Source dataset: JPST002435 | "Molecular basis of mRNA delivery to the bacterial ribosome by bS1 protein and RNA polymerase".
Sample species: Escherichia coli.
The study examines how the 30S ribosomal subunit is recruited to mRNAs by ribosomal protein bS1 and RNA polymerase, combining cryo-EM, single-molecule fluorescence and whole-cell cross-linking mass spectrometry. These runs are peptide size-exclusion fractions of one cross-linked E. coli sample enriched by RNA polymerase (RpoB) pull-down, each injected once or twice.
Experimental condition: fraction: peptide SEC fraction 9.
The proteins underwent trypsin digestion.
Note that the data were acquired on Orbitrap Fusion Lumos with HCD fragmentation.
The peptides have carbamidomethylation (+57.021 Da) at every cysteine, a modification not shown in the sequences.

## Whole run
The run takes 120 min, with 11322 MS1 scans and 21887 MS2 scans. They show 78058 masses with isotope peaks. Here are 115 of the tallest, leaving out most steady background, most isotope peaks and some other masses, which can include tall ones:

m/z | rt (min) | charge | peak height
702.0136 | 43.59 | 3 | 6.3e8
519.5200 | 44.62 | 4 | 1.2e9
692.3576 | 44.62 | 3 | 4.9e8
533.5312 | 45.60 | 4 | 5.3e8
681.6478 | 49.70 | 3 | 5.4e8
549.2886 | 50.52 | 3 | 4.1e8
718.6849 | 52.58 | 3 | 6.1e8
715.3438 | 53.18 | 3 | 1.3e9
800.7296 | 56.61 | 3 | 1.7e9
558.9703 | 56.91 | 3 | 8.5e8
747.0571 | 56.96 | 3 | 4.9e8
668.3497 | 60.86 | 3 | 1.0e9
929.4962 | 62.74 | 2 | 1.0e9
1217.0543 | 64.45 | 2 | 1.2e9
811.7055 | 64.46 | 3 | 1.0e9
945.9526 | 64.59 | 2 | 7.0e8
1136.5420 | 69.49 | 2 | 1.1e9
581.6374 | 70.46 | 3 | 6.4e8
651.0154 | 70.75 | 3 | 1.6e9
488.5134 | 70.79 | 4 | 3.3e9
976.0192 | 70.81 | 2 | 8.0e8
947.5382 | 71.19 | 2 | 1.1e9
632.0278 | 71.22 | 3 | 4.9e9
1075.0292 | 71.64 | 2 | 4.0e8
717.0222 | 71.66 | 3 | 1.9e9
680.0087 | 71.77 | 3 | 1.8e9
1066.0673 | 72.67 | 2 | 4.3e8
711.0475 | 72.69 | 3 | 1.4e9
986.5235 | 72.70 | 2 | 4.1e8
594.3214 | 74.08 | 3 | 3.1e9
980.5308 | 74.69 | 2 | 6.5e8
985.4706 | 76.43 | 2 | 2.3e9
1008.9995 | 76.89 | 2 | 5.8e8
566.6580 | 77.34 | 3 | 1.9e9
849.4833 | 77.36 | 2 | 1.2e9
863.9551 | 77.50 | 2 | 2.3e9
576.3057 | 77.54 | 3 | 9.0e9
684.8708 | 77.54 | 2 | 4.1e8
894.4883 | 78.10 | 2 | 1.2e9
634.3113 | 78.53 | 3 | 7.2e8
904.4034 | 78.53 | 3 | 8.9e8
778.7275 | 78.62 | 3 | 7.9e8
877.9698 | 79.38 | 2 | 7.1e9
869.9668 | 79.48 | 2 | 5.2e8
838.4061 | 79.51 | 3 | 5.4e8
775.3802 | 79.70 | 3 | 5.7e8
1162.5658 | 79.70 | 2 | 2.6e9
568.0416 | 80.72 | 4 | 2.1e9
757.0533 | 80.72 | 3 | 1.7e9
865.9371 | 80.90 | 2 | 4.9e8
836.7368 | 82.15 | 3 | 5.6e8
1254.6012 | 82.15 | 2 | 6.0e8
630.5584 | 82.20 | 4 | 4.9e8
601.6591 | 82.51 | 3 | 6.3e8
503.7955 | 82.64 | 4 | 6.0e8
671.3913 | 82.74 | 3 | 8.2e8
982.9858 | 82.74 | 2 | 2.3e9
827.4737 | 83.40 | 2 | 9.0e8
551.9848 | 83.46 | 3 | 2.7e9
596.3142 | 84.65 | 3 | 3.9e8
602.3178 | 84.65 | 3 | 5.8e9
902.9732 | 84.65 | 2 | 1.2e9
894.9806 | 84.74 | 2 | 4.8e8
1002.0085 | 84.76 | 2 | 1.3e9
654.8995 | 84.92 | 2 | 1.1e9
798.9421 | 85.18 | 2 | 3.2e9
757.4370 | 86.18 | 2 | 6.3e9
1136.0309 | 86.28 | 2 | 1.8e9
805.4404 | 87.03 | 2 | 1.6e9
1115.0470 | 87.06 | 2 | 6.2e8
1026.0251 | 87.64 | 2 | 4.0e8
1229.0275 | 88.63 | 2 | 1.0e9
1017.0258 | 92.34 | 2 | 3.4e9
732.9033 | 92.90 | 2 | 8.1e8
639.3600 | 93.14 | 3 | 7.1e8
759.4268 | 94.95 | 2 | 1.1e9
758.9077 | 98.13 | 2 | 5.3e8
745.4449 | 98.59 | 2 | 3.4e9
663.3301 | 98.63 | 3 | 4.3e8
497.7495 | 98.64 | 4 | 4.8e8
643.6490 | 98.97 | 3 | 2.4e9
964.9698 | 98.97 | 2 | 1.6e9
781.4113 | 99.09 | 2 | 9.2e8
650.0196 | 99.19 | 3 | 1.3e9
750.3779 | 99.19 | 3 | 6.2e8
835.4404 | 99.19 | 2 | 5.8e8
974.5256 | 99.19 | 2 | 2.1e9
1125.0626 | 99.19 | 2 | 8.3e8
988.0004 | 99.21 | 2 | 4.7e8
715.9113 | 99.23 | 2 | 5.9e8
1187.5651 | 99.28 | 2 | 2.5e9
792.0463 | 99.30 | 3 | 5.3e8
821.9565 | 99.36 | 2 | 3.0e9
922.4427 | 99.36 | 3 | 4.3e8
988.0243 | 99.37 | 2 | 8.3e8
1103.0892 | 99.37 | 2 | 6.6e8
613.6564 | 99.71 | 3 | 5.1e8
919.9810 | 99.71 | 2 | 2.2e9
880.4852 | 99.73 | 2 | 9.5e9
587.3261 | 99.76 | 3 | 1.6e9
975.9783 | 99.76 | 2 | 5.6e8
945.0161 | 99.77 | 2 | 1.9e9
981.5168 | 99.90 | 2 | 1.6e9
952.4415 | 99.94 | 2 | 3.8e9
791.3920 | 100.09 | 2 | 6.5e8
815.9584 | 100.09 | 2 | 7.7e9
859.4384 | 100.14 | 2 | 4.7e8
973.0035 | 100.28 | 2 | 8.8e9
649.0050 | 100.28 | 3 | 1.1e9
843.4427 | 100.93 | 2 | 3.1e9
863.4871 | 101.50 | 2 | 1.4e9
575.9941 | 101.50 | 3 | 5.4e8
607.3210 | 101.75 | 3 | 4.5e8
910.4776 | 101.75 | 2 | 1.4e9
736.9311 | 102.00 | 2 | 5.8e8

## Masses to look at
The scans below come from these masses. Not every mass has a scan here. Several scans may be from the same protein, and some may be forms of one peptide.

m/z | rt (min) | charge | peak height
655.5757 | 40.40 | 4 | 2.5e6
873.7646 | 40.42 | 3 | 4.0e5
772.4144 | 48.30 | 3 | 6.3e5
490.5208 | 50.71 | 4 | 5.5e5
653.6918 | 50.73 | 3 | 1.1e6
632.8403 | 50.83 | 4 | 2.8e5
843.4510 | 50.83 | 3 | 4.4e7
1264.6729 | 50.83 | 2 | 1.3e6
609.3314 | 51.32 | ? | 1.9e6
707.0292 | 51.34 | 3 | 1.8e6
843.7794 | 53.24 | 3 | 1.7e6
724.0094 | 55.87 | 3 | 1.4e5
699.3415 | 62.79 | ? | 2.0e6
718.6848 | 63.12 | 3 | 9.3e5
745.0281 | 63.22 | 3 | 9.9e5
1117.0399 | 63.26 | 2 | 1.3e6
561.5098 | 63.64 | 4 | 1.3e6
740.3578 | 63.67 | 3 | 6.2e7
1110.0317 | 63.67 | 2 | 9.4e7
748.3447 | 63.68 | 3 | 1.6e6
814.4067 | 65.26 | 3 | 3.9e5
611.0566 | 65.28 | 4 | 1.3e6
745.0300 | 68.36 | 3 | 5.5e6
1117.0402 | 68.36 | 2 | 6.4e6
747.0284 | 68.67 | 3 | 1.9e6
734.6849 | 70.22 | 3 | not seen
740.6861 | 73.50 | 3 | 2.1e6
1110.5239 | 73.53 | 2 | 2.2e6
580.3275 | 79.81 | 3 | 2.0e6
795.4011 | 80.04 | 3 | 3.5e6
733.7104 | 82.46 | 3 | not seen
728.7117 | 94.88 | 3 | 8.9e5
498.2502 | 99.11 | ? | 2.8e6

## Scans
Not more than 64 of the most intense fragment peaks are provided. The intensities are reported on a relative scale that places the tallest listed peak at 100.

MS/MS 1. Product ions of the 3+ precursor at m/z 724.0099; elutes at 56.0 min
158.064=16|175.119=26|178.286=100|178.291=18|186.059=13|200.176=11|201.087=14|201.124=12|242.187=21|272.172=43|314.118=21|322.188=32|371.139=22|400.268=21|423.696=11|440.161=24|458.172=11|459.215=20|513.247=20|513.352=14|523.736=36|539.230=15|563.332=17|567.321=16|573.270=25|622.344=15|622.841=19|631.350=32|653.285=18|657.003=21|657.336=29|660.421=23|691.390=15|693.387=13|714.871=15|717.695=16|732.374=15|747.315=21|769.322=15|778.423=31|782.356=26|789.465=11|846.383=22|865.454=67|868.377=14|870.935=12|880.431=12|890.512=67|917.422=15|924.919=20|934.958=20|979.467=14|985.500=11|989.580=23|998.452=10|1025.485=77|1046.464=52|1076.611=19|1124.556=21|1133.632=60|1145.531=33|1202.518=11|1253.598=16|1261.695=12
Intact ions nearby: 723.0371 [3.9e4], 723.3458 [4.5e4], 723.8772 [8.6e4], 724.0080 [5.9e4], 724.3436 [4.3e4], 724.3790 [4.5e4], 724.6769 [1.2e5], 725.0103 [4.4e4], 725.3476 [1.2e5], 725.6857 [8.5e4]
Interpretation: LYHDAM[Oxidation]VAEVCSSQQIFR, probability 0.99
From: Uncharacterized protein YqiB (yqiB, P0ADU9)
Ions assigned: 175.119 [y1], 201.087 [int. AE], 322.188 [y2], 423.696 [b7²⁺], 459.215 [b8²⁺], 513.247 [y8²⁺], 523.736 [b9²⁺], 563.332 [y4], 573.270 [b10²⁺], 653.285 [b11²⁺], 691.390 [y5], 747.315 [b6], 778.423 [y6], 846.383 [b7], 865.454 [y7], 868.377 [b15²⁺], 917.422 [b8], 924.919 [b16²⁺], 998.452 [b17²⁺], 1025.485 [y8], 1046.464 [b9], 1124.556 [y9], 1145.531 [b10], 1253.598 [y10]

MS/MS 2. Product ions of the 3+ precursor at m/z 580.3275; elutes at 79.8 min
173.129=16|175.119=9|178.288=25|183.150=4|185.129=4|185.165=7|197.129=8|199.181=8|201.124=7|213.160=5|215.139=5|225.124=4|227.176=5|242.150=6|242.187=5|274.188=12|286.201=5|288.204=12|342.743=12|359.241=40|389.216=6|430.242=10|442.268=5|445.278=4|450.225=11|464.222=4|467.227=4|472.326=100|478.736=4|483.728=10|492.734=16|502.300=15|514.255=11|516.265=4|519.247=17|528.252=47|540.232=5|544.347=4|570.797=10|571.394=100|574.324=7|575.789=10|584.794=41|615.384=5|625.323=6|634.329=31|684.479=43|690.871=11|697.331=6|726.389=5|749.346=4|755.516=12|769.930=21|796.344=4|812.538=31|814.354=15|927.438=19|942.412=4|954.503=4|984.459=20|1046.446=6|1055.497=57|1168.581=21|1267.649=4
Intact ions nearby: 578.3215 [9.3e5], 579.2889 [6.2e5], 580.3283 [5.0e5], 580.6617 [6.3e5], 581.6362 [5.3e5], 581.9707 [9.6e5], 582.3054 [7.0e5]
Interpretation: SISGHSMGGLGALVLALR, probability 0.99
From: S-formylglutathione hydrolase FrmB (frmB, P51025)
Ions assigned: 173.129 [a2], 175.119 [y1], 185.129 [int. AL], 185.165 [int. LV-CO], 201.124 [b2], 213.160 [int. LV], 242.150 [int. LGA], 286.201 [y5²⁺], 288.204 [y2], 342.743 [y6²⁺], 359.241 [y3], 464.222 [b10²⁺], 472.326 [y4], 483.728 [b11-H2O²⁺], 492.734 [b11²⁺], 519.247 [b12-H2O²⁺], 528.252 [b12²⁺], 571.394 [y5], 574.324 [precursor-H2O³⁺], 575.789 [b13-H2O²⁺], 584.794 [b13²⁺], 625.323 [b14-H2O²⁺], 634.329 [b14²⁺], 684.479 [y6], 690.871 [b15²⁺], 726.389 [b16²⁺], 755.516 [y7], 769.930 [y16²⁺], 796.344 [b9-H2O], 812.538 [y8], 814.354 [b9], 927.438 [b10], 984.459 [b11], 1055.497 [b12], 1168.581 [b13], 1267.649 [b14]

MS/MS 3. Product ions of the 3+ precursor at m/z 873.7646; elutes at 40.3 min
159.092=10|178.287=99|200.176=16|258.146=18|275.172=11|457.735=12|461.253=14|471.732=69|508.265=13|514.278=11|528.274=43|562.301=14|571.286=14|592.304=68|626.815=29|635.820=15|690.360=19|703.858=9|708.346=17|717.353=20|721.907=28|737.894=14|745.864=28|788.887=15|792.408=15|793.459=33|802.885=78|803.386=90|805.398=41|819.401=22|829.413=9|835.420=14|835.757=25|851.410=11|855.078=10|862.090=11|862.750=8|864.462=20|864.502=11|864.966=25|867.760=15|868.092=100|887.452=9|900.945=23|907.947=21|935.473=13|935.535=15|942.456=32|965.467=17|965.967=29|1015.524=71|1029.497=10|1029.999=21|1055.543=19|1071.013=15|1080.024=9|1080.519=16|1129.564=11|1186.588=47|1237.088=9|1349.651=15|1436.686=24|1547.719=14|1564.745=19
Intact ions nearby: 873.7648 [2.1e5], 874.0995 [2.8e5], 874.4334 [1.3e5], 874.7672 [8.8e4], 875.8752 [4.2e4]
Interpretation: DEGLRPHHIQSYGNPVEQTWQK, probability 0.99
From: DNA helicase II (uvrD, P03018)
Ions assigned: 159.092 [immonium W], 258.146 [y2-NH3], 275.172 [y2], 461.253 [y3], 471.732 [b8²⁺], 508.265 [y8²⁺], 528.274 [b9²⁺], 562.301 [y4], 571.286 [b5], 592.304 [b10²⁺], 626.815 [b11-H2O²⁺], 635.820 [b11²⁺], 690.360 [y5], 708.346 [b12-H2O²⁺], 717.353 [b12²⁺], 745.864 [b13²⁺], 792.408 [y20³⁺], 802.885 [b14²⁺], 803.386 [b14²⁺+i], 805.398 [b7], 819.401 [y6], 835.420 [y21³⁺], 835.757 [y21³⁺+i], 851.410 [b15²⁺], 867.760 [precursor-H2O³⁺], 868.092 [precursor-NH3³⁺], 900.945 [b16²⁺], 907.947 [y15²⁺], 942.456 [b8], 965.467 [b17²⁺], 965.967 [b17²⁺+i], 1015.524 [y8], 1029.497 [b18²⁺], 1029.999 [b18²⁺+i], 1055.543 [b9], 1071.013 [b19-H2O²⁺], 1080.024 [b19²⁺], 1080.519 [b19²⁺+i], 1129.564 [y9], 1186.588 [y10], 1237.088 [b21²⁺], 1349.651 [y11], 1436.686 [y12], 1547.719 [y13-NH3], 1564.745 [y13]

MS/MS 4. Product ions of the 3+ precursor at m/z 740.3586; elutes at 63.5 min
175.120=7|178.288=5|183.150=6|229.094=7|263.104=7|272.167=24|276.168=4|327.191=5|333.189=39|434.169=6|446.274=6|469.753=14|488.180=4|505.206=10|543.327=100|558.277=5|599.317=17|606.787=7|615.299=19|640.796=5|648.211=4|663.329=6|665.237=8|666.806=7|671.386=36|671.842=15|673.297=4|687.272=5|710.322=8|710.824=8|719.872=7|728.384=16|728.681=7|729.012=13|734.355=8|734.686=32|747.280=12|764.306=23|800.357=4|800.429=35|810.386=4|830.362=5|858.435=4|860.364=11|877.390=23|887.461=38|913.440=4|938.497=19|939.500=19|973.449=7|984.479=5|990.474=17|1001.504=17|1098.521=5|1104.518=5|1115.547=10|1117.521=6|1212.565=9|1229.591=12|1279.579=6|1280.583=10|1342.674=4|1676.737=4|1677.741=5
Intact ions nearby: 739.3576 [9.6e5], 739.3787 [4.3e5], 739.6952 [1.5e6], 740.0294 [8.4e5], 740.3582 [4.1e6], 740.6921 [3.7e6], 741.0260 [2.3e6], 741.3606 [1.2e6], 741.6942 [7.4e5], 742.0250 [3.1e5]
Interpretation: FDGNACVLLNNNSEQPIGTR, probability 0.99
From: Large ribosomal subunit protein uL14 (rplN, P0ADY5)
Ions assigned: 175.120 [y1], 229.094 [int. NN], 263.104 [b2], 272.167 [y5²⁺], 276.168 [y2], 327.191 [y6-H2O²⁺], 333.189 [y3], 434.169 [b4], 446.274 [y4], 488.180 [b5-NH3], 505.206 [b5], 543.327 [y5], 558.277 [y10²⁺], 606.787 [y11-NH3²⁺], 615.299 [y11²⁺], 648.211 [b6-NH3], 663.329 [y12-NH3²⁺], 665.237 [b6], 671.386 [y6], 671.842 [y12²⁺], 719.872 [y13-NH3²⁺], 728.384 [y13²⁺], 734.355 [precursor-H2O³⁺], 734.686 [precursor-NH3³⁺], 747.280 [b7-NH3], 764.306 [b7], 800.429 [y7], 860.364 [b8-NH3], 877.390 [b8], 887.461 [y8], 973.449 [b9-NH3], 984.479 [y9-NH3], 990.474 [b9], 1001.504 [y9], 1098.521 [y10-NH3], 1104.518 [b10], 1115.547 [y10], 1212.565 [y11-NH3], 1229.591 [y11], 1342.674 [y12], 1676.737 [b15], 1677.741 [b15+i]

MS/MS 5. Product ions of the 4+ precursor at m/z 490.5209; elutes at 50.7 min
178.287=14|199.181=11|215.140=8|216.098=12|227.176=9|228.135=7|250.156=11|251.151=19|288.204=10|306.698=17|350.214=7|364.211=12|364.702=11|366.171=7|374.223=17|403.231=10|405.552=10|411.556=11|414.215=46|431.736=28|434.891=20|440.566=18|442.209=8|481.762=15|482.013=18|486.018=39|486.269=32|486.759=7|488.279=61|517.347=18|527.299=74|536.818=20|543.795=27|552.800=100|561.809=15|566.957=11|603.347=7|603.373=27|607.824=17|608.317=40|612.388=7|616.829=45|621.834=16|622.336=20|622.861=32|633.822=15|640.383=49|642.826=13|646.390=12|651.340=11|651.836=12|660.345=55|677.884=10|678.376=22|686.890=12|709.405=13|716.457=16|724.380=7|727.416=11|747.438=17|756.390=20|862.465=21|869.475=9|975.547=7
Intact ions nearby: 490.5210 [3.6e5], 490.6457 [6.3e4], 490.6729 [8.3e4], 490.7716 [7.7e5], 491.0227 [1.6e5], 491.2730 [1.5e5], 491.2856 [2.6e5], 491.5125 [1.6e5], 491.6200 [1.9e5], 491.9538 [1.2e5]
Interpretation: LHYLLSQELDTETIRK, probability 0.99
From: L-asparaginase 1 (ansA, P0A963)
Ions assigned: 199.181 [int. LL-CO], 215.140 [int. TI], 216.098 [int. SQ], 227.176 [int. LL], 251.151 [b2], 364.211 [b6²⁺], 374.223 [y6²⁺], 411.556 [y10³⁺], 414.215 [b3], 431.736 [y7²⁺], 440.566 [y11³⁺], 486.018 [precursor-H2O⁴⁺], 486.269 [precursor-NH3⁴⁺], 488.279 [y8²⁺], 517.347 [y4], 527.299 [b4], 543.795 [y9-H2O²⁺], 552.800 [y9²⁺], 607.824 [y10-H2O²⁺], 608.317 [y10-NH3²⁺], 612.388 [a5], 616.829 [y10²⁺], 640.383 [b5], 646.390 [y5], 651.340 [y11-H2O²⁺], 651.836 [y11-NH3²⁺], 660.345 [y11²⁺], 709.405 [b6-H2O], 727.416 [b6], 747.438 [y6], 862.465 [y7], 975.547 [y8]

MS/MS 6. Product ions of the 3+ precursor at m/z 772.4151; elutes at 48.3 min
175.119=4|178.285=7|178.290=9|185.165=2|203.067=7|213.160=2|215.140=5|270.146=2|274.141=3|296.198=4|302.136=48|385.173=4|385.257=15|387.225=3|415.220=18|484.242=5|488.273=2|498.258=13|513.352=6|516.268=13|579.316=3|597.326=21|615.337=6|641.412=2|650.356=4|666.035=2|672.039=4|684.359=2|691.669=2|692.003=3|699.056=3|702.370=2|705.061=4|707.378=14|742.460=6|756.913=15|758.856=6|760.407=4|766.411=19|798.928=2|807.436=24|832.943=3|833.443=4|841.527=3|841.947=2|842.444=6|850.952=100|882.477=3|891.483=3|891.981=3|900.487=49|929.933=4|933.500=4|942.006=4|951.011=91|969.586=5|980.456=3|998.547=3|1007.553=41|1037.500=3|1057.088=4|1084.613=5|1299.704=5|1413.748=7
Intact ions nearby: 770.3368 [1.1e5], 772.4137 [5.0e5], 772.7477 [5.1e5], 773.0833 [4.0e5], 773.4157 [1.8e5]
Interpretation: SDVLTVSTVNSQDQVTQKPLR, probability 0.99
From: DNA-binding protein Fis (fis, P0A6R5)
Ions assigned: 175.119 [y1], 185.165 [int. VL-CO], 203.067 [b2], 213.160 [int. VL], 215.140 [int. LT], 274.141 [a3], 302.136 [b3], 385.257 [y3], 387.225 [a4], 415.220 [b4], 488.273 [a5], 498.258 [b5-H2O], 513.352 [y4], 516.268 [b5], 597.326 [b6-H2O], 615.337 [b6], 641.412 [y5], 650.356 [y11²⁺], 672.039 [y18³⁺], 684.359 [b7-H2O], 702.370 [b7], 705.061 [y19³⁺], 707.378 [y12²⁺], 742.460 [y6], 756.913 [y13²⁺], 766.411 [precursor-H2O³⁺], 798.928 [y14-NH3²⁺], 807.436 [y14²⁺], 841.527 [y7], 841.947 [y15-H2O²⁺], 842.444 [y15-NH3²⁺], 850.952 [y15²⁺], 891.483 [y16-H2O²⁺], 891.981 [y16-NH3²⁺], 900.487 [y16²⁺], 942.006 [y17-H2O²⁺], 951.011 [y17²⁺], 969.586 [y8], 998.547 [y18-H2O²⁺], 1007.553 [y18²⁺], 1057.088 [y19²⁺], 1084.613 [y9], 1299.704 [y11], 1413.748 [y12]

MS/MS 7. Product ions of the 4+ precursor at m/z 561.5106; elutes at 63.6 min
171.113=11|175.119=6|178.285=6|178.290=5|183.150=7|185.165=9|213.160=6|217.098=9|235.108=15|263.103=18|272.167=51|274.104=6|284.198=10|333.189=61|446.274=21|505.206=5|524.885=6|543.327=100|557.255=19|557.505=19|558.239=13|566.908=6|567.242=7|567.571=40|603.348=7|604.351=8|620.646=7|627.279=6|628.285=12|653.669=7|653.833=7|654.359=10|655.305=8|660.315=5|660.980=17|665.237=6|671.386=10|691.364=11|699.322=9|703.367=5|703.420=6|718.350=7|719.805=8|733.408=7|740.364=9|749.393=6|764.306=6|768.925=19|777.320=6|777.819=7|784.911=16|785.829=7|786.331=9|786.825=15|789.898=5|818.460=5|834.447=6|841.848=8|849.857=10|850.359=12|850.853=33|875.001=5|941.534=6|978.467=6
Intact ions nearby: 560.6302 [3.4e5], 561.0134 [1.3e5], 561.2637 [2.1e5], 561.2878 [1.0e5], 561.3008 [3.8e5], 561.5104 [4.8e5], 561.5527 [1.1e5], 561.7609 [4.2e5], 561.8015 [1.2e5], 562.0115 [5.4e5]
Compared with scan 4, the neutral mass is about 23.96 Da heavier. The peaks in common include that scan's b6, b7, y1, y3, y4, y5, y5²⁺ and y6. Shifted by that mass, divided by the ion's charge: scan 4's y11²⁺ to 627.279, y13²⁺ to 740.364.
Interpretation: FDGNACVLLNNNSEQPIGTR with an aluminium ion in place of three protons (+23.958 Da); the site is not settled, probability 0.90
From: Large ribosomal subunit protein uL14 (rplN, P0ADY5)
Ions assigned: 171.113 [int. IG], 175.119 [y1], 185.165 [int. VL-CO], 213.160 [int. VL], 235.108 [a2], 263.103 [b2], 272.167 [y5²⁺], 333.189 [y3], 446.274 [y4], 505.206 [b5], 543.327 [y5], 557.255 [precursor-NH3⁴⁺], 557.505 [precursor-NH3⁴⁺+i], 627.279 [y11²⁺], 654.359 [y6-NH3], 665.237 [b6], 671.386 [y6], 740.364 [y13²⁺], 764.306 [b7], 789.898 [y14²⁺]

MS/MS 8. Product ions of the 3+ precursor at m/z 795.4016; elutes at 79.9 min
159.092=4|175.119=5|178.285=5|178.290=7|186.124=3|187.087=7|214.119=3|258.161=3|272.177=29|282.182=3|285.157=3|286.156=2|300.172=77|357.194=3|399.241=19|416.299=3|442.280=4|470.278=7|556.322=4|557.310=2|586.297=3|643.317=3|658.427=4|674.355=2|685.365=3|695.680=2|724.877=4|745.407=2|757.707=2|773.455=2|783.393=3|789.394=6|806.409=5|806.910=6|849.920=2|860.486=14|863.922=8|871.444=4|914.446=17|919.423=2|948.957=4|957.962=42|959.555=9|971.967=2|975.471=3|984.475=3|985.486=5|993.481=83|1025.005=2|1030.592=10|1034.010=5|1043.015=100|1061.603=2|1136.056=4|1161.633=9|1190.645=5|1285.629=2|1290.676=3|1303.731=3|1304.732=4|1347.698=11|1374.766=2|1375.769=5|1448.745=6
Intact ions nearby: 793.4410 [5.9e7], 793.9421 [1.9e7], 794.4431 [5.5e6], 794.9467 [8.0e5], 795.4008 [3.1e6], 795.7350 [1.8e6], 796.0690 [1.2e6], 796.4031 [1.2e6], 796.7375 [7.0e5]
Interpretation: LWVASTDYTGEMAVSDEILKR, probability 0.99
From: Isoleucine--tRNA ligase (ileS, Q8XA49)
Ions assigned: 159.092 [immonium W], 175.119 [y1], 258.161 [int. WV-CO], 272.177 [a2], 286.156 [int. WV], 300.172 [b2], 357.194 [int. WVA], 399.241 [b3], 416.299 [y3], 442.280 [a4], 470.278 [b4], 557.310 [b5], 658.427 [y5], 674.355 [y12²⁺], 695.680 [y19³⁺], 724.877 [y13²⁺], 757.707 [y20³⁺], 773.455 [y6], 789.394 [precursor-H2O³⁺], 806.409 [y14²⁺], 806.910 [y14²⁺+i], 860.486 [y7], 863.922 [y15²⁺], 914.446 [y16²⁺], 948.957 [y17-H2O²⁺], 957.962 [y17²⁺], 959.555 [y8], 984.475 [y18-H2O²⁺], 993.481 [y18²⁺], 1030.592 [y9], 1034.010 [y19-H2O²⁺], 1043.015 [y19²⁺], 1136.056 [y20²⁺], 1161.633 [y10], 1290.676 [y11], 1347.698 [y12], 1448.745 [y13]

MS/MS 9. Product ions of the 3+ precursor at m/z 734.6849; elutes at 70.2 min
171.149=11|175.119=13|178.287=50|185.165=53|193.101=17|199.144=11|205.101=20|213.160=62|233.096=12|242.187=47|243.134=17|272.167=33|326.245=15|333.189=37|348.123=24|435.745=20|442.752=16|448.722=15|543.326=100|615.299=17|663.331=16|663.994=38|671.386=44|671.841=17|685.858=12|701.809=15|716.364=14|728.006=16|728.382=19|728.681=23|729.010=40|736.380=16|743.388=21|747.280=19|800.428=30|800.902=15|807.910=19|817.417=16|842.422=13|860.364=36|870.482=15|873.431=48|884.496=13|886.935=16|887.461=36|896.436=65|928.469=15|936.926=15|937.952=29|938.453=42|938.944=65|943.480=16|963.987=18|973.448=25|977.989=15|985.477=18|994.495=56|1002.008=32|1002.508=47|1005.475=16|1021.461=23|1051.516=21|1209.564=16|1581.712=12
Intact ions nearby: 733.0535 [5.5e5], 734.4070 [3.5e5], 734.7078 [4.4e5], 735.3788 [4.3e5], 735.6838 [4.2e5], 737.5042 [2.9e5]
Interpretation: FDGN[Ammonia-loss]ACVLLNNNSEQPIGTR, probability 0.35
From: Large ribosomal subunit protein uL14 (rplN, P0ADY5), if the peptide is right
Ions assigned: 175.119 [y1], 272.167 [y5²⁺], 326.245 [int. VLL], 333.189 [y3], 543.326 [y5], 615.299 [y11²⁺], 663.331 [y12-NH3²⁺], 671.386 [y6], 671.841 [y12²⁺], 728.382 [y13²⁺], 728.681 [precursor-H2O³⁺], 729.010 [precursor-NH3³⁺], 747.280 [b7], 800.428 [y7], 860.364 [b8], 887.461 [y8], 973.448 [b9]

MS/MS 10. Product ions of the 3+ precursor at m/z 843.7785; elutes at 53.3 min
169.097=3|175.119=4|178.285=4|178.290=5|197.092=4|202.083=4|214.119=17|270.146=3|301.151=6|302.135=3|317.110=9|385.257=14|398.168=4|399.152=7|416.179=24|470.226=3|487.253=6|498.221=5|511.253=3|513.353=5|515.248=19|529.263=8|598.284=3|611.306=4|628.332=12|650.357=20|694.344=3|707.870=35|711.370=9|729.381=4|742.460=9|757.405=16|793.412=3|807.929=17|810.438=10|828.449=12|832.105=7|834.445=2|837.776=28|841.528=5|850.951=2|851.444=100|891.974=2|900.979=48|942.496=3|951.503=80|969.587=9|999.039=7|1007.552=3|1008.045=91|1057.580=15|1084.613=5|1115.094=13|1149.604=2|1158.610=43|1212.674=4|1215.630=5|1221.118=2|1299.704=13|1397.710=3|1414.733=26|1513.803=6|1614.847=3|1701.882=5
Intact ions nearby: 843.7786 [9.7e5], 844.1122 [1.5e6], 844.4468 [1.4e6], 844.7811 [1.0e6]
Relative to scan 6, the neutral mass is about 214.09 Da heavier. The peaks in common include scan 6's y3, y4, y6, y7, y8, y9, y11 and y11²⁺.
Interpretation: VNSDVLTVSTVN[Deamidated]SQDQVTQKPLR, probability 0.99
From: DNA-binding protein Fis (fis, P0A6R5)
Ions assigned: 175.119 [y1], 197.092 [b2-NH3], 202.083 [int. NS], 214.119 [b2], 301.151 [b3], 302.135 [int. SDV], 317.110 [int. NSD], 385.257 [y3], 398.168 [b4-H2O], 399.152 [b4-NH3], 416.179 [b4], 487.253 [a5], 498.221 [b5-NH3], 513.353 [y4], 515.248 [b5], 611.306 [b6-NH3], 628.332 [b6], 650.357 [y11²⁺], 707.870 [y12²⁺], 711.370 [b7-H2O], 729.381 [b7], 742.460 [y6], 757.405 [y13²⁺], 807.929 [y14²⁺], 810.438 [b8-H2O], 828.449 [b8], 837.776 [precursor-H2O³⁺], 841.528 [y7], 851.444 [y15²⁺], 891.974 [y16-H2O²⁺], 900.979 [y16²⁺], 942.496 [y17-H2O²⁺], 951.503 [y17²⁺], 969.587 [y8], 999.039 [y18-H2O²⁺], 1008.045 [y18²⁺], 1057.580 [y19²⁺], 1084.613 [y9], 1115.094 [y20²⁺], 1149.604 [y21-H2O²⁺], 1158.610 [y21²⁺], 1212.674 [y10], 1215.630 [y22²⁺], 1299.704 [y11], 1397.710 [y12-NH3], 1414.733 [y12], 1513.803 [y13], 1614.847 [y14], 1701.882 [y15]

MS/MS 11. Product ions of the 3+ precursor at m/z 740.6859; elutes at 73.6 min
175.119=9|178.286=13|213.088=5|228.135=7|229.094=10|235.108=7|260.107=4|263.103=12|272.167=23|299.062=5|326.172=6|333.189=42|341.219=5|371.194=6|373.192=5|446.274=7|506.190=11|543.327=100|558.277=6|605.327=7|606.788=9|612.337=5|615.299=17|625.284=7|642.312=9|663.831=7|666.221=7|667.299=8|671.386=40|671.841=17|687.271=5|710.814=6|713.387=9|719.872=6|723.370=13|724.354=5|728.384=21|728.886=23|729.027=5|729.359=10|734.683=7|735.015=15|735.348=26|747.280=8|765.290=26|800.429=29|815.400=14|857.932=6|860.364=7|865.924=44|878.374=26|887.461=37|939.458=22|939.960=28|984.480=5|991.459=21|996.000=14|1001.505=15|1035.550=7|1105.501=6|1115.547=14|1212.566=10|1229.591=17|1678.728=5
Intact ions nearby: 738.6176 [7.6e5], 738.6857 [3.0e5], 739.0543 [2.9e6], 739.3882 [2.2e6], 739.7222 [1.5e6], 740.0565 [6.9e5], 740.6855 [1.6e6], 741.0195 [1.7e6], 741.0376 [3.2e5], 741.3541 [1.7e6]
Relative to scan 4, the neutral mass is about 0.98 Da heavier. The peaks in common include that scan's y8, y9, y10, y10²⁺, y11, y11²⁺, y12²⁺ and y13²⁺. Shifted by that mass: scan 4's b5 to 506.190, b6 to 666.221, b7 to 765.290, b8 to 878.374, b9 to 991.459.
Interpretation: FDGN[Deamidated]ACVLLNNNSEQPIGTR, probability 0.95
From: Large ribosomal subunit protein uL14 (rplN, P0ADY5)
Ions assigned: 175.119 [y1], 228.135 [int. LN], 229.094 [int. NN], 235.108 [a2], 260.107 [int. CV], 263.103 [b2], 272.167 [y5²⁺], 333.189 [y3], 341.219 [int. LLN], 373.192 [int. CVL], 446.274 [y4], 506.190 [b5], 543.327 [y5], 558.277 [y10²⁺], 606.788 [y11-NH3²⁺], 615.299 [y11²⁺], 666.221 [b6], 671.386 [y6], 671.841 [y12²⁺], 719.872 [y13-NH3²⁺], 728.384 [y13²⁺], 728.886 [y13²⁺+i], 734.683 [precursor-H2O³⁺], 735.015 [precursor-NH3³⁺], 735.348 [precursor-NH3³⁺+i], 747.280 [b7-H2O], 765.290 [b7], 800.429 [y7], 857.932 [y15²⁺], 860.364 [b8-H2O], 878.374 [b8], 887.461 [y8], 984.480 [y9-NH3], 991.459 [b9], 1001.505 [y9], 1105.501 [b10], 1115.547 [y10], 1212.566 [y11-NH3], 1229.591 [y11]

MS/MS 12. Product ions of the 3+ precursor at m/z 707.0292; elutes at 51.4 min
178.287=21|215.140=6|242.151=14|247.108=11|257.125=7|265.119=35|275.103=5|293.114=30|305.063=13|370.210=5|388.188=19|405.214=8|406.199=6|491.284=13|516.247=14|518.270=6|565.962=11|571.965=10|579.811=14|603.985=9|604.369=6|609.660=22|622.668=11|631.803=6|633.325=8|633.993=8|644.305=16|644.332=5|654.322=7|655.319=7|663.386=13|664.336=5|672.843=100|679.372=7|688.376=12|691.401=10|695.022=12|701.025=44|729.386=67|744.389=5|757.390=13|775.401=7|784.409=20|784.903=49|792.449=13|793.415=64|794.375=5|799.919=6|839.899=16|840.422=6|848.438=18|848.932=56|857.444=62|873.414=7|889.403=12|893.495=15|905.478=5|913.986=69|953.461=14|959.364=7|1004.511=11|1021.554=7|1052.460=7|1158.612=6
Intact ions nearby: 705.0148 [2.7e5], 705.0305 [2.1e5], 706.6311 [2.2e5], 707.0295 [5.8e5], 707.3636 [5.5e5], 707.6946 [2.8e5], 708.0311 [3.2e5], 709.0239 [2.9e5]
Interpretation: EYLQQLGEHQTTSIGSSLK, probability 0.99
From: 3'(2'),5'-bisphosphate nucleotidase CysQ (cysQ, P22255)
Ions assigned: 242.151 [int. LQ], 257.125 [int. QQ], 265.119 [a2], 275.103 [b2-H2O], 293.114 [b2], 370.210 [int. LQQ], 388.188 [b3-H2O], 405.214 [int. YLQ], 406.199 [b3], 491.284 [y5], 516.247 [b4-H2O], 571.965 [y16³⁺], 579.811 [y11²⁺], 604.369 [y6], 609.660 [y17³⁺], 644.305 [b5-H2O], 644.332 [y12²⁺], 655.319 [b11-H2O²⁺], 664.336 [y13-NH3²⁺], 672.843 [y13²⁺], 691.401 [y7], 701.025 [precursor-H2O³⁺], 729.386 [y14²⁺], 757.390 [b6-H2O], 775.401 [b6], 784.409 [y15-H2O²⁺], 784.903 [y15-NH3²⁺], 792.449 [y8], 793.415 [y15²⁺], 848.438 [y16-H2O²⁺], 848.932 [y16-NH3²⁺], 857.444 [y16²⁺], 893.495 [y9], 905.478 [y17-NH3²⁺], 913.986 [y17²⁺], 1021.554 [y10], 1158.612 [y11]

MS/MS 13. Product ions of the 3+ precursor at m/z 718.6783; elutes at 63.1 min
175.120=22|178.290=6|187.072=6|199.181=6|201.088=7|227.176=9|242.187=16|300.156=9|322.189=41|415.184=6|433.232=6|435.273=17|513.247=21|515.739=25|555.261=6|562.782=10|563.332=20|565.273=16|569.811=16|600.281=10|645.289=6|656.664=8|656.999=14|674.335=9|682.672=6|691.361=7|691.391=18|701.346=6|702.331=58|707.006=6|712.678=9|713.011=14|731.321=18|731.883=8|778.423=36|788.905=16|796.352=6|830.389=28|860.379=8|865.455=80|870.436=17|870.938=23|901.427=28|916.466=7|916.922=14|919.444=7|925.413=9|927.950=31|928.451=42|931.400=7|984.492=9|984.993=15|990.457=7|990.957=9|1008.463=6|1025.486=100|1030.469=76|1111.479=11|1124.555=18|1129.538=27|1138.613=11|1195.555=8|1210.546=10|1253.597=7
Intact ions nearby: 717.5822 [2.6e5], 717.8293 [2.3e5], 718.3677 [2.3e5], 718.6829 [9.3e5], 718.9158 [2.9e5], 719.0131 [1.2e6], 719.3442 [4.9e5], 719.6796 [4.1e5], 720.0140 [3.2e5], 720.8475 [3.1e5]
Relative to scan 1, this peptide measures about 15.99 Da lighter. Shared peaks include that scan's y4, y5, y6, y7, y8, y8²⁺, y9 and y10. Shifted by that mass, divided by the ion's charge: that scan's b6 to 731.321, b7 to 830.389, b8 to 901.427, b9 to 1030.469, b9²⁺ to 515.739.
Interpretation: LYHDAMVAEVCSSQQIFR, probability 0.99
From: Uncharacterized protein YqiB (yqiB, P0ADU9)
Ions assigned: 175.120 [y1], 187.072 [int. DA], 201.088 [int. AE], 300.156 [int. VAE], 322.189 [y2], 433.232 [y7²⁺], 435.273 [y3], 513.247 [y8²⁺], 515.739 [b9²⁺], 562.782 [y9²⁺], 563.332 [y4], 565.273 [b10²⁺], 600.281 [b5], 645.289 [b11²⁺], 691.391 [y5], 712.678 [precursor-H2O³⁺], 713.011 [precursor-H2O³⁺+i], 731.321 [b6], 778.423 [y6], 796.352 [b14²⁺], 830.389 [b7], 860.379 [b15²⁺], 865.455 [y7], 901.427 [b8], 916.922 [b16²⁺], 990.457 [b17²⁺], 990.957 [b17²⁺+i], 1008.463 [y8-NH3], 1025.486 [y8], 1030.469 [b9], 1124.555 [y9], 1129.538 [b10], 1253.597 [y10]

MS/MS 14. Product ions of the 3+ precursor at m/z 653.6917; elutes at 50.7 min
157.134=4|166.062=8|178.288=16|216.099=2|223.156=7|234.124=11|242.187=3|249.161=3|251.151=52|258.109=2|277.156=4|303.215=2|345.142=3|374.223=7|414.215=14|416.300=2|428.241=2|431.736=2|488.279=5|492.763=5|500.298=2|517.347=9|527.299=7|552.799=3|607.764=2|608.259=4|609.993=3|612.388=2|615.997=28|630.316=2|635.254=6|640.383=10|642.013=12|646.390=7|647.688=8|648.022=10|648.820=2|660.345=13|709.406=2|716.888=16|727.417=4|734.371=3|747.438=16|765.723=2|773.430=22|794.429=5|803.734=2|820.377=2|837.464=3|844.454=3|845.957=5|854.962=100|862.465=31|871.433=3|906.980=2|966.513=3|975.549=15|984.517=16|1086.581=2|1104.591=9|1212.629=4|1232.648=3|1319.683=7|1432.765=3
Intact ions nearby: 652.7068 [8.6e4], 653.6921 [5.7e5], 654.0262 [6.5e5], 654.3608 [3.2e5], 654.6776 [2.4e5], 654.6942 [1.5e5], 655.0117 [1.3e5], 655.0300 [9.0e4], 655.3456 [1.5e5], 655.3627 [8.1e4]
Same neutral mass as scan 5, in a different charge state and at about the same time. Recurring here: that scan's y6, y6²⁺, y7, y7²⁺, y8, y8²⁺, y9²⁺ and y11²⁺.
Interpretation: LHYLLSQELDTETIRK, probability 0.99
From: L-asparaginase 1 (ansA, P0A963)
Ions assigned: 216.099 [int. SQ], 223.156 [a2], 249.161 [int. YL-CO], 251.151 [b2], 258.109 [int. QE], 277.156 [int. YL], 303.215 [y2], 345.142 [int. SQE], 374.223 [y6²⁺], 414.215 [b3], 416.300 [y3], 428.241 [b7²⁺], 431.736 [y7²⁺], 488.279 [y8²⁺], 492.763 [b8²⁺], 517.347 [y4], 527.299 [b4], 552.799 [y9²⁺], 612.388 [a5], 615.997 [y15³⁺], 640.383 [b5], 646.390 [y5], 647.688 [precursor-H2O³⁺], 648.022 [precursor-NH3³⁺], 660.345 [y11²⁺], 709.406 [b6-H2O], 716.888 [y12²⁺], 727.417 [b6], 747.438 [y6], 773.430 [y13²⁺], 837.464 [b7-H2O], 844.454 [y7-H2O], 845.957 [y14-H2O²⁺], 854.962 [y14²⁺], 862.465 [y7], 906.980 [b15²⁺], 966.513 [b8-H2O], 975.549 [y8], 984.517 [b8], 1086.581 [y9-H2O], 1104.591 [y9], 1212.629 [b10], 1232.648 [y10], 1319.683 [y11], 1432.765 [y12]

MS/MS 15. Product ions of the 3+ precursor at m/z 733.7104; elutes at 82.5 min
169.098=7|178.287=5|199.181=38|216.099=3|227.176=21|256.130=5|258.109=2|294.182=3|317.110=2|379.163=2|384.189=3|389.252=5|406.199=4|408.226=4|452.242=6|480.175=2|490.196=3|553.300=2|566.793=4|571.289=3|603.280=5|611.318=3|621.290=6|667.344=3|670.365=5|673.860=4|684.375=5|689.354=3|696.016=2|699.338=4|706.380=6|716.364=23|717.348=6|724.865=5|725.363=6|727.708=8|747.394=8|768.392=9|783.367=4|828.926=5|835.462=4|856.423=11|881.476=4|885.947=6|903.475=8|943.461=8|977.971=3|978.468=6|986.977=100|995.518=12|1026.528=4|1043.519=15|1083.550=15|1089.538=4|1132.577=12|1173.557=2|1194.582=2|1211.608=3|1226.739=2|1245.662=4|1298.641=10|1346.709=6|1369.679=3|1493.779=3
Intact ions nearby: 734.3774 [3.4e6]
Interpretation: ILSDNYFTLHNITYDLTR, probability 0.99
From: GDP-mannose pyrophosphatase (nudK, Q8XBE7)
Ions assigned: 199.181 [a2], 227.176 [b2], 317.110 [int. SDN], 389.252 [y3], 480.175 [int. SDNY], 566.793 [y9²⁺], 667.344 [y5], 673.860 [y11²⁺], 696.016 [y17³⁺], 716.364 [b12²⁺], 727.708 [precursor-H2O³⁺], 747.394 [y12²⁺], 768.392 [y6], 828.926 [y13²⁺], 881.476 [y7], 885.947 [y14²⁺], 943.461 [y15²⁺], 977.971 [y16-H2O²⁺], 978.468 [y16-NH3²⁺], 986.977 [y16²⁺], 995.518 [y8], 1043.519 [y17²⁺], 1132.577 [y9], 1245.662 [y10], 1346.709 [y11], 1493.779 [y12]

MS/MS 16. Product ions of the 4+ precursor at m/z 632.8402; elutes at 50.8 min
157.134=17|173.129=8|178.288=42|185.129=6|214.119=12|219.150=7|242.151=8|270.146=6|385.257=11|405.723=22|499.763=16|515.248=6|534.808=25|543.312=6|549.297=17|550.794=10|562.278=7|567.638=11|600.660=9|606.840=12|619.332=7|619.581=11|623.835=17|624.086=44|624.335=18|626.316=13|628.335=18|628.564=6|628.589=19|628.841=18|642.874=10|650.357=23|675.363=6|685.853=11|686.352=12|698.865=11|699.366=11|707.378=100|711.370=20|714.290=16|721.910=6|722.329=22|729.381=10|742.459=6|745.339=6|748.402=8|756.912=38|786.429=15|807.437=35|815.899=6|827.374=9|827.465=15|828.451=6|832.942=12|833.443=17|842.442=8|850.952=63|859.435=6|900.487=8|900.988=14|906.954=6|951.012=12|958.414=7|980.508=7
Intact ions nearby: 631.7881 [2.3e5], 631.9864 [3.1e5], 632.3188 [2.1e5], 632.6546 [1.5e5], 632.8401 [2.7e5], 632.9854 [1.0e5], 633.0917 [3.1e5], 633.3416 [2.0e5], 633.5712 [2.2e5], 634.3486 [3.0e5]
Against scan 10, this peptide measures about 0.98 Da lighter. The peaks in common include that scan's b2, b5, b6, b7, b8, y3, y6 and y11²⁺. Shifted by that mass, divided by the ion's charge: that scan's y12²⁺ to 707.378, y13²⁺ to 756.912, y14²⁺ to 807.437, y15²⁺ to 850.952, y16²⁺ to 900.487.
Interpretation: VNSDVLTVSTVNSQDQVTQKPLR, probability 0.99
From: DNA-binding protein Fis (fis, P0A6R5)
Ions assigned: 214.119 [b2], 385.257 [y3], 515.248 [b5], 567.638 [y15³⁺], 600.660 [y16³⁺], 606.840 [y10²⁺], 628.335 [b6], 628.589 [precursor-NH3⁴⁺], 628.841 [precursor-NH3⁴⁺+i], 650.357 [y11²⁺], 698.865 [y12-NH3²⁺], 699.366 [y12-NH3²⁺+i], 707.378 [y12²⁺], 711.370 [b7-H2O], 729.381 [b7], 742.459 [y6], 748.402 [y13-NH3²⁺], 756.912 [y13²⁺], 807.437 [y14²⁺], 828.451 [b8], 842.442 [y15-NH3²⁺], 850.952 [y15²⁺], 900.487 [y16²⁺], 900.988 [y16²⁺+i], 951.012 [y17²⁺]

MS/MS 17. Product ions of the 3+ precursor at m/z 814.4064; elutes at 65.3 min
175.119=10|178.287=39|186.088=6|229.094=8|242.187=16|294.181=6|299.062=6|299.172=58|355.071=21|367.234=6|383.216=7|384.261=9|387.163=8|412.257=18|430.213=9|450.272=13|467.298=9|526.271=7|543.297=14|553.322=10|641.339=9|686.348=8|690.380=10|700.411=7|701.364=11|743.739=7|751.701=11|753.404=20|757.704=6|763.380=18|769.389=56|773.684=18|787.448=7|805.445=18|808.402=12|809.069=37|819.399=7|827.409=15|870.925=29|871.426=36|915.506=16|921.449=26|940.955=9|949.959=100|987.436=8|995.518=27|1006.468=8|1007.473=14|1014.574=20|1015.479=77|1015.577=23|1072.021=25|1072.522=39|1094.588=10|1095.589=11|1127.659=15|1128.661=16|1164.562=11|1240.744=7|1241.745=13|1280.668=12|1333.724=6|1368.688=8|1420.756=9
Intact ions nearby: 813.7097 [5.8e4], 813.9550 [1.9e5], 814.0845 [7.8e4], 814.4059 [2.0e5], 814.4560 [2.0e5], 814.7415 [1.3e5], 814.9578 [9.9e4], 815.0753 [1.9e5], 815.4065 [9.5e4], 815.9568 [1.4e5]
Interpretation: IGQLMGTSQGGMWVGTFHGLAHR, probability 0.99
From: DNA helicase II (uvrD, P03018)
Ions assigned: 175.119 [y1], 186.088 [int. GQ], 299.172 [b3], 383.216 [y3], 384.261 [a4], 412.257 [b4], 430.213 [int. GQLM], 526.271 [b5-NH3], 543.297 [b5], 553.322 [y5], 690.380 [y6], 701.364 [b7], 757.704 [y21³⁺], 763.380 [y14²⁺], 808.402 [precursor-H2O³⁺], 827.409 [y15²⁺], 870.925 [y16²⁺], 871.426 [y16²⁺+i], 921.449 [y17²⁺], 940.955 [y18-H2O²⁺], 949.959 [y18²⁺], 995.518 [y9], 1006.468 [y19-H2O²⁺], 1015.479 [y19²⁺], 1072.021 [y20²⁺], 1072.522 [y20²⁺+i], 1094.588 [y10], 1095.589 [y10+i], 1164.562 [y22²⁺], 1280.668 [y11]

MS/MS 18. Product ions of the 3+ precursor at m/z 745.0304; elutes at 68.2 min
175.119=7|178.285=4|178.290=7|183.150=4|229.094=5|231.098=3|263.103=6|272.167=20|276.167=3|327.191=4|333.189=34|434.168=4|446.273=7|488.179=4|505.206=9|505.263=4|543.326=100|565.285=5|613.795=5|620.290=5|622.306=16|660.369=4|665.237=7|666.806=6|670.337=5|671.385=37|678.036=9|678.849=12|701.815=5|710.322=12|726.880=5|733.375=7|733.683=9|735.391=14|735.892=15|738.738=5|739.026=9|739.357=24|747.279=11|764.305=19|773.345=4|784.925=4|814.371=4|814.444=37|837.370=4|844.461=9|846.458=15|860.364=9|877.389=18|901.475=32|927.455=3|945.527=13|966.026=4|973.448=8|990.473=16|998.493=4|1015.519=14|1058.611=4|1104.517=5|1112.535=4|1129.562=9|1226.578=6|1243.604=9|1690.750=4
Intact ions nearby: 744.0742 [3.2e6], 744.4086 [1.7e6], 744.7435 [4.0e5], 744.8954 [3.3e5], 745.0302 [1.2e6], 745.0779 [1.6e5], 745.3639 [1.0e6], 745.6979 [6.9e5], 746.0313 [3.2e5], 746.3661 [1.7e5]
Against scan 4, the neutral mass is about 14.02 Da heavier. The peaks in common include that scan's b10, y1, y2, y3, y4, y5, y5²⁺ and y6. Shifted by that mass: that scan's b15 to 1690.750, y7 to 814.444, y8 to 901.475, y9 to 1015.519, y10 to 1129.562.
Interpretation: FDGNACVLLNNNSE[Methyl]QPIGTR, probability 0.90
From: Large ribosomal subunit protein uL14 (rplN, P0ADY5)
Ions assigned: 175.119 [y1], 229.094 [int. NN], 231.098 [int. SE[Methyl]], 263.103 [b2], 272.167 [y5²⁺], 276.167 [y2], 327.191 [y6-H2O²⁺], 333.189 [y3], 434.168 [b4], 446.273 [y4], 488.179 [b5-NH3], 505.206 [b5], 543.326 [y5], 565.285 [y10²⁺], 613.795 [y11-NH3²⁺], 622.306 [y11²⁺], 665.237 [b6], 670.337 [y12-NH3²⁺], 671.385 [y6], 678.849 [y12²⁺], 726.880 [y13-NH3²⁺], 735.391 [y13²⁺], 735.892 [y13²⁺+i], 739.026 [precursor-H2O³⁺], 739.357 [precursor-NH3³⁺], 747.279 [b7-NH3], 764.305 [b7], 784.925 [y14²⁺], 814.444 [y7], 860.364 [b8-NH3], 877.389 [b8], 901.475 [y8], 973.448 [b9-NH3], 990.473 [b9], 998.493 [y9-NH3], 1015.519 [y9], 1104.517 [b10], 1112.535 [y10-NH3], 1129.562 [y10], 1226.578 [y11-NH3], 1243.604 [y11], 1690.750 [b15]

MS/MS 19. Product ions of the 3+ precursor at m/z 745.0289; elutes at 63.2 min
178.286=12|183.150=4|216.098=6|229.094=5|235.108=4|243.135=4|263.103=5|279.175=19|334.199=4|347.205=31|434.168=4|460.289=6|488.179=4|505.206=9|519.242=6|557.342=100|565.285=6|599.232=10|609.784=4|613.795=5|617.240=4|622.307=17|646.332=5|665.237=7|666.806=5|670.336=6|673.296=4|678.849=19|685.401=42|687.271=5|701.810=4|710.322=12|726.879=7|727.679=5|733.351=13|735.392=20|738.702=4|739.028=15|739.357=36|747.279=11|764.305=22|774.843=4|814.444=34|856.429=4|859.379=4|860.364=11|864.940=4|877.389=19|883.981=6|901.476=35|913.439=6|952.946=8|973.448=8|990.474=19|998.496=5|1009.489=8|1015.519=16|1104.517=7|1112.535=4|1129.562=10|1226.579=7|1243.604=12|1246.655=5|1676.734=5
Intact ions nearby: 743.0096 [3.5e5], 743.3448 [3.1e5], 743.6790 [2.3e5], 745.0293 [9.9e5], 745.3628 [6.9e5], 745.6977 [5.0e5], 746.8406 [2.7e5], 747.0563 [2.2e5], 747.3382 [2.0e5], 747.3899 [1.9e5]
Same precursor as scan 18, but 5 min earlier. A modification may sit on another residue here, which would move the fragments between the two sites. Recurring here: scan 18's y8, y9, y10, y10²⁺, y11, y11²⁺, y12²⁺ and y13²⁺.
Interpretation: FDGNACVLLNNNSEQPIGTR[Methyl], probability 0.85
From: Large ribosomal subunit protein uL14 (rplN, P0ADY5)
Ions assigned: 229.094 [int. NN], 235.108 [a2], 263.103 [b2], 279.175 [y5²⁺], 334.199 [y6-H2O²⁺], 347.205 [y3], 434.168 [b4], 460.289 [y4], 488.179 [b5-NH3], 505.206 [b5], 557.342 [y5], 565.285 [y10²⁺], 613.795 [y11-NH3²⁺], 622.307 [y11²⁺], 665.237 [b6], 670.336 [y12-NH3²⁺], 678.849 [y12²⁺], 685.401 [y6], 726.879 [y13-NH3²⁺], 735.392 [y13²⁺], 739.028 [precursor-H2O³⁺], 739.357 [precursor-NH3³⁺], 747.279 [b7-NH3], 764.305 [b7], 814.444 [y7], 856.429 [y15-NH3²⁺], 859.379 [b8-H2O], 860.364 [b8-NH3], 864.940 [y15²⁺], 877.389 [b8], 901.476 [y8], 973.448 [b9-NH3], 990.474 [b9], 998.496 [y9-NH3], 1015.519 [y9], 1104.517 [b10], 1112.535 [y10-NH3], 1129.562 [y10], 1226.579 [y11-NH3], 1243.604 [y11], 1676.734 [b15]

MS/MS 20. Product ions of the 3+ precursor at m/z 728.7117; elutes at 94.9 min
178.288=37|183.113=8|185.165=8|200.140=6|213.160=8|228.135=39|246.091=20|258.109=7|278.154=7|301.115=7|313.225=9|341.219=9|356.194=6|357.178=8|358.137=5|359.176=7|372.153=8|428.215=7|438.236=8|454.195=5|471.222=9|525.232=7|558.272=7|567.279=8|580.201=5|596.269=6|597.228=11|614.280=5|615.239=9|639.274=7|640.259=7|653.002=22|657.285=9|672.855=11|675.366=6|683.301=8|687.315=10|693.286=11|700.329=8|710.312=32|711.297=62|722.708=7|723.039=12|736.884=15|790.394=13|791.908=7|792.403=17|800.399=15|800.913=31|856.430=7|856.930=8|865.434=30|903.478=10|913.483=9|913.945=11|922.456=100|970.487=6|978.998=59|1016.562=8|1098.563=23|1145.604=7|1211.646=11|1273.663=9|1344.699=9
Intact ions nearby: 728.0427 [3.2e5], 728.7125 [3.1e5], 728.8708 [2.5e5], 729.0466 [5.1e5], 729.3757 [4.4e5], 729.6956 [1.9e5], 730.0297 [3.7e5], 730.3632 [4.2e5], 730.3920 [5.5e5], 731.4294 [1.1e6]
Interpretation: AGVLNEQQAQELIDHFIMK, probability 0.99
From: PFL-like enzyme TdcE (tdcE, P42632)
Ions assigned: 185.165 [int. VL-CO], 200.140 [a3], 213.160 [int. VL], 228.135 [b3], 258.109 [int. EQ], 278.154 [y2], 313.225 [a4], 341.219 [b4], 357.178 [int. LNE], 372.153 [int. NEQ], 438.236 [b5-NH3], 567.279 [b6-NH3], 653.002 [y16³⁺], 672.855 [y11²⁺], 675.366 [y5], 722.708 [precursor-H2O³⁺], 723.039 [precursor-NH3³⁺], 736.884 [y12²⁺], 790.394 [y6], 791.908 [y13-H2O²⁺], 792.403 [y13-NH3²⁺], 800.913 [y13²⁺], 856.430 [y14-H2O²⁺], 856.930 [y14-H2O²⁺+i], 865.434 [y14²⁺], 903.478 [y7], 913.945 [y15-NH3²⁺], 922.456 [y15²⁺], 970.487 [y16-NH3²⁺], 978.998 [y16²⁺], 1016.562 [y8], 1145.604 [y9], 1273.663 [y10], 1344.699 [y11]

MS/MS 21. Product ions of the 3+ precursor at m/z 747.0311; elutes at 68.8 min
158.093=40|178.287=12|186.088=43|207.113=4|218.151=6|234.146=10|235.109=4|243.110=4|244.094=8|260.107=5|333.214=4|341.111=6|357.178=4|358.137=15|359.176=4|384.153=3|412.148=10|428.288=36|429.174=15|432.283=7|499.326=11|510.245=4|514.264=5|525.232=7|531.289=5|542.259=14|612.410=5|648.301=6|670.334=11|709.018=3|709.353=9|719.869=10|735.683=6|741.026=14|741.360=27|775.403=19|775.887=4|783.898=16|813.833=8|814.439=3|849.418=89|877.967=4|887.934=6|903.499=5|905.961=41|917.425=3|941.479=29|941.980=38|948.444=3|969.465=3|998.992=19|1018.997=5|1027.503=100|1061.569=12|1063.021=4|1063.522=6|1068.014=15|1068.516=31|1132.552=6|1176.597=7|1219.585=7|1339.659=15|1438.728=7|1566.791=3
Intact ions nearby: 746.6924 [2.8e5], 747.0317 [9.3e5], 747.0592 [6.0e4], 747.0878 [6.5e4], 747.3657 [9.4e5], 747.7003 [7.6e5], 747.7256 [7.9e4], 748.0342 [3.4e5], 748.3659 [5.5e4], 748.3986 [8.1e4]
Interpretation: NAGDAIMQVYDGTKPMDVVSK, probability 0.99
From: 3'(2'),5'-bisphosphate nucleotidase CysQ (cysQ, P22255)
Ions assigned: 158.093 [a2], 186.088 [b2], 234.146 [y2], 243.110 [b3], 244.094 [int. AGD], 260.107 [int. MQ], 333.214 [y3], 341.111 [b4-NH3], 357.178 [int. GDAI], 358.137 [b4], 359.176 [int. MQV], 412.148 [b5-NH3], 429.174 [b5], 432.283 [y4], 514.264 [a6], 525.232 [b6-NH3], 531.289 [y10²⁺], 542.259 [b6], 670.334 [y12²⁺], 709.018 [y20³⁺], 719.869 [y13²⁺], 741.026 [precursor-H2O³⁺], 741.360 [precursor-NH3³⁺], 775.403 [y7], 783.898 [y14²⁺], 849.418 [y15²⁺], 903.499 [y8], 905.961 [y16²⁺], 941.479 [y17²⁺], 941.980 [y17²⁺+i], 998.992 [y18²⁺], 1018.997 [y19-NH3²⁺], 1027.503 [y19²⁺], 1061.569 [y10], 1063.021 [y20²⁺], 1063.522 [y20²⁺+i], 1176.597 [y11], 1339.659 [y12], 1438.728 [y13], 1566.791 [y14]

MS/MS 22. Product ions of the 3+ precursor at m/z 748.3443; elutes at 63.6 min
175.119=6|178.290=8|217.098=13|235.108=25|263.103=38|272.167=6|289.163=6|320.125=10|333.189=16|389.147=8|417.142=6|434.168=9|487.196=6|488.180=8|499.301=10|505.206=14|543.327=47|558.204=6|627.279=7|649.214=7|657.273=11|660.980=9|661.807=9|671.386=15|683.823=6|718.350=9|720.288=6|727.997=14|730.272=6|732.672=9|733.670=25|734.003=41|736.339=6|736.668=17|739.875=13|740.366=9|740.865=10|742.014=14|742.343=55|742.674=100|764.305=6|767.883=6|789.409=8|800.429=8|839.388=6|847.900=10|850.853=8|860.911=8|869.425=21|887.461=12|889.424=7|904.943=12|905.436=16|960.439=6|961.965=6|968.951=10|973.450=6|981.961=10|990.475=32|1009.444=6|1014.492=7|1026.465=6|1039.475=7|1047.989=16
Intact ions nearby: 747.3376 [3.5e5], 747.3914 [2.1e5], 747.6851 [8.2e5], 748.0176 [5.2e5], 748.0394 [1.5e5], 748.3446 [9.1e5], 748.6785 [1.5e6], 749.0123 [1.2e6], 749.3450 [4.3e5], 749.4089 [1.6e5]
The same neutral mass and time as scan 7, whose b5, b7, y3, y5, y5²⁺, y6, y11²⁺ and y13²⁺ are here too. So this is probably the same peptide, although on its own this scan gives no match.
Interpretation: unidentified

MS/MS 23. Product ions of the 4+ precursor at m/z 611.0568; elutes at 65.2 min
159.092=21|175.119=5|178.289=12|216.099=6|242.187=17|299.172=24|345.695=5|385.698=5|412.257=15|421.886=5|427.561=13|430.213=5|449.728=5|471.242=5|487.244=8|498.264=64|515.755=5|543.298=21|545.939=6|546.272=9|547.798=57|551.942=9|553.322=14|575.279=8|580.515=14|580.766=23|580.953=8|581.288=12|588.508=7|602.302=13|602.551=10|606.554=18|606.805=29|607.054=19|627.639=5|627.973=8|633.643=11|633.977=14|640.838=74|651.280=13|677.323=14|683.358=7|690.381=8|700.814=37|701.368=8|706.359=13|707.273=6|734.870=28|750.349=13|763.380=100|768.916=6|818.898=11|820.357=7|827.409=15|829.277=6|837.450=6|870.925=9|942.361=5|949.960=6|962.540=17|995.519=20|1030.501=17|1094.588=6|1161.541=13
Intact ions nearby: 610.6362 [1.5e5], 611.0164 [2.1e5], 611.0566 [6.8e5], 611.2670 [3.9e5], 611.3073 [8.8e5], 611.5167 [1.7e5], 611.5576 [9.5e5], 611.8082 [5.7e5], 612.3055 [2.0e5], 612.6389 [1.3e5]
The same neutral mass as scan 17, in a different charge state and at about the same time. Recurring here: scan 17's y5, y6, y9, y10, y14²⁺, y15²⁺, y16²⁺ and y18²⁺.
Interpretation: IGQLMGTSQGGMWVGTFHGLAHR, probability 0.99
From: DNA helicase II (uvrD, P03018)
Ions assigned: 159.092 [immonium W], 175.119 [y1], 216.099 [int. SQ], 299.172 [b3], 345.695 [y6²⁺], 412.257 [b4], 427.561 [y11³⁺], 430.213 [int. GQLM], 471.242 [y12³⁺], 498.264 [y9²⁺], 543.298 [b5], 547.798 [y10²⁺], 551.942 [y15³⁺], 553.322 [y5], 580.953 [y16³⁺], 581.288 [y16³⁺+i], 606.554 [precursor-H2O⁴⁺], 606.805 [precursor-NH3⁴⁺], 607.054 [precursor-NH3⁴⁺+i], 633.643 [y18³⁺], 633.977 [y18³⁺+i], 640.838 [y11²⁺], 677.323 [y19³⁺], 683.358 [b7-H2O], 690.381 [y6], 701.368 [b7], 706.359 [y12²⁺], 734.870 [y13²⁺], 763.380 [y14²⁺], 818.898 [y15-NH3²⁺], 827.409 [y15²⁺], 837.450 [y7], 870.925 [y16²⁺], 949.960 [y18²⁺], 995.519 [y9], 1030.501 [b11], 1094.588 [y10], 1161.541 [b12]

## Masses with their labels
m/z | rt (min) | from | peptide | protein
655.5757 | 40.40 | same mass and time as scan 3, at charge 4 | DEGLRPHHIQSYGNPVEQTWQK | uvrD
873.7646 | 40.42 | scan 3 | DEGLRPHHIQSYGNPVEQTWQK | uvrD
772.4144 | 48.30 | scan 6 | SDVLTVSTVNSQDQVTQKPLR | fis
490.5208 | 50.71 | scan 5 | LHYLLSQELDTETIRK | ansA
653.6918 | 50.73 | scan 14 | LHYLLSQELDTETIRK | ansA
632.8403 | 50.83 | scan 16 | VNSDVLTVSTVNSQDQVTQKPLR | fis
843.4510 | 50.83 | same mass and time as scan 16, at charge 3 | VNSDVLTVSTVNSQDQVTQKPLR | fis
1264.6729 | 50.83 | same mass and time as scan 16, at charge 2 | VNSDVLTVSTVNSQDQVTQKPLR | fis
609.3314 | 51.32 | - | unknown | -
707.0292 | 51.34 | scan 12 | EYLQQLGEHQTTSIGSSLK | cysQ
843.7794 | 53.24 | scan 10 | VNSDVLTVSTVN[Deamidated]SQDQVTQKPLR | fis
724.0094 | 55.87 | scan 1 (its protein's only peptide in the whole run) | LYHDAM[Oxidation]VAEVCSSQQIFR | yqiB (rests on one peptide)
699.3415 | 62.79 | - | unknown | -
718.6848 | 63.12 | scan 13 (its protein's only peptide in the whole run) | LYHDAMVAEVCSSQQIFR | yqiB (rests on one peptide)
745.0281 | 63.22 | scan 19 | FDGNACVLLNNNSEQPIGTR[Methyl] | rplN
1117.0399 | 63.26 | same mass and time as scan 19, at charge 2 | FDGNACVLLNNNSEQPIGTR[Methyl] | rplN
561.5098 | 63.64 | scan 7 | FDGNACVLLNNNSEQPIGTR plus an aluminium ion in place of three protons (+23.958 Da), site not determined | rplN
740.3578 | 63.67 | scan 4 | FDGNACVLLNNNSEQPIGTR | rplN
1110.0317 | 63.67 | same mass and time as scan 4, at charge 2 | FDGNACVLLNNNSEQPIGTR | rplN
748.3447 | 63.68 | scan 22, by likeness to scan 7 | FDGNACVLLNNNSEQPIGTR plus an aluminium ion in place of three protons (+23.958 Da), site not determined | rplN
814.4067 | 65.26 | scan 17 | IGQLMGTSQGGMWVGTFHGLAHR | uvrD
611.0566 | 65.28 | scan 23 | IGQLMGTSQGGMWVGTFHGLAHR | uvrD
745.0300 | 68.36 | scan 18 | FDGNACVLLNNNSE[Methyl]QPIGTR | rplN
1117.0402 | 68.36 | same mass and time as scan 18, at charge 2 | FDGNACVLLNNNSE[Methyl]QPIGTR | rplN
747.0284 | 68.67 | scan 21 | NAGDAIMQVYDGTKPMDVVSK | cysQ
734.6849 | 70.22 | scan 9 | FDGN[Ammonia-loss]ACVLLNNNSEQPIGTR (only a guess) | rplN, if the peptide is right
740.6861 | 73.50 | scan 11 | FDGN[Deamidated]ACVLLNNNSEQPIGTR | rplN
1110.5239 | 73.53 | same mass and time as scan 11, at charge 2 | FDGN[Deamidated]ACVLLNNNSEQPIGTR | rplN
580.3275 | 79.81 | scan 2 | SISGHSMGGLGALVLALR | frmB
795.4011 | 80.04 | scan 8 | LWVASTDYTGEMAVSDEILKR | ileS
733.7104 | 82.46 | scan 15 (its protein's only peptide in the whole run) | ILSDNYFTLHNITYDLTR | nudK (rests on one peptide)
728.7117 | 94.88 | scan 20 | AGVLNEQQAQELIDHFIMK | tdcE
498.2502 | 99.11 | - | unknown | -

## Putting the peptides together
- Scans 3, 17 and 23: 2 peptides of DNA helicase II (uvrD, P03018). These scans cover residues 74-96 and 151-172 of its 720 residues.
- Scans 6, 10 and 16: 2 peptides of DNA-binding protein Fis (fis, P0A6R5). These scans cover residues 6-28 of its 98 residues.
- Scans 12 and 21: 2 peptides of 3'(2'),5'-bisphosphate nucleotidase CysQ (cysQ, P22255). These scans cover residues 11-31 and 165-183 of its 246 residues.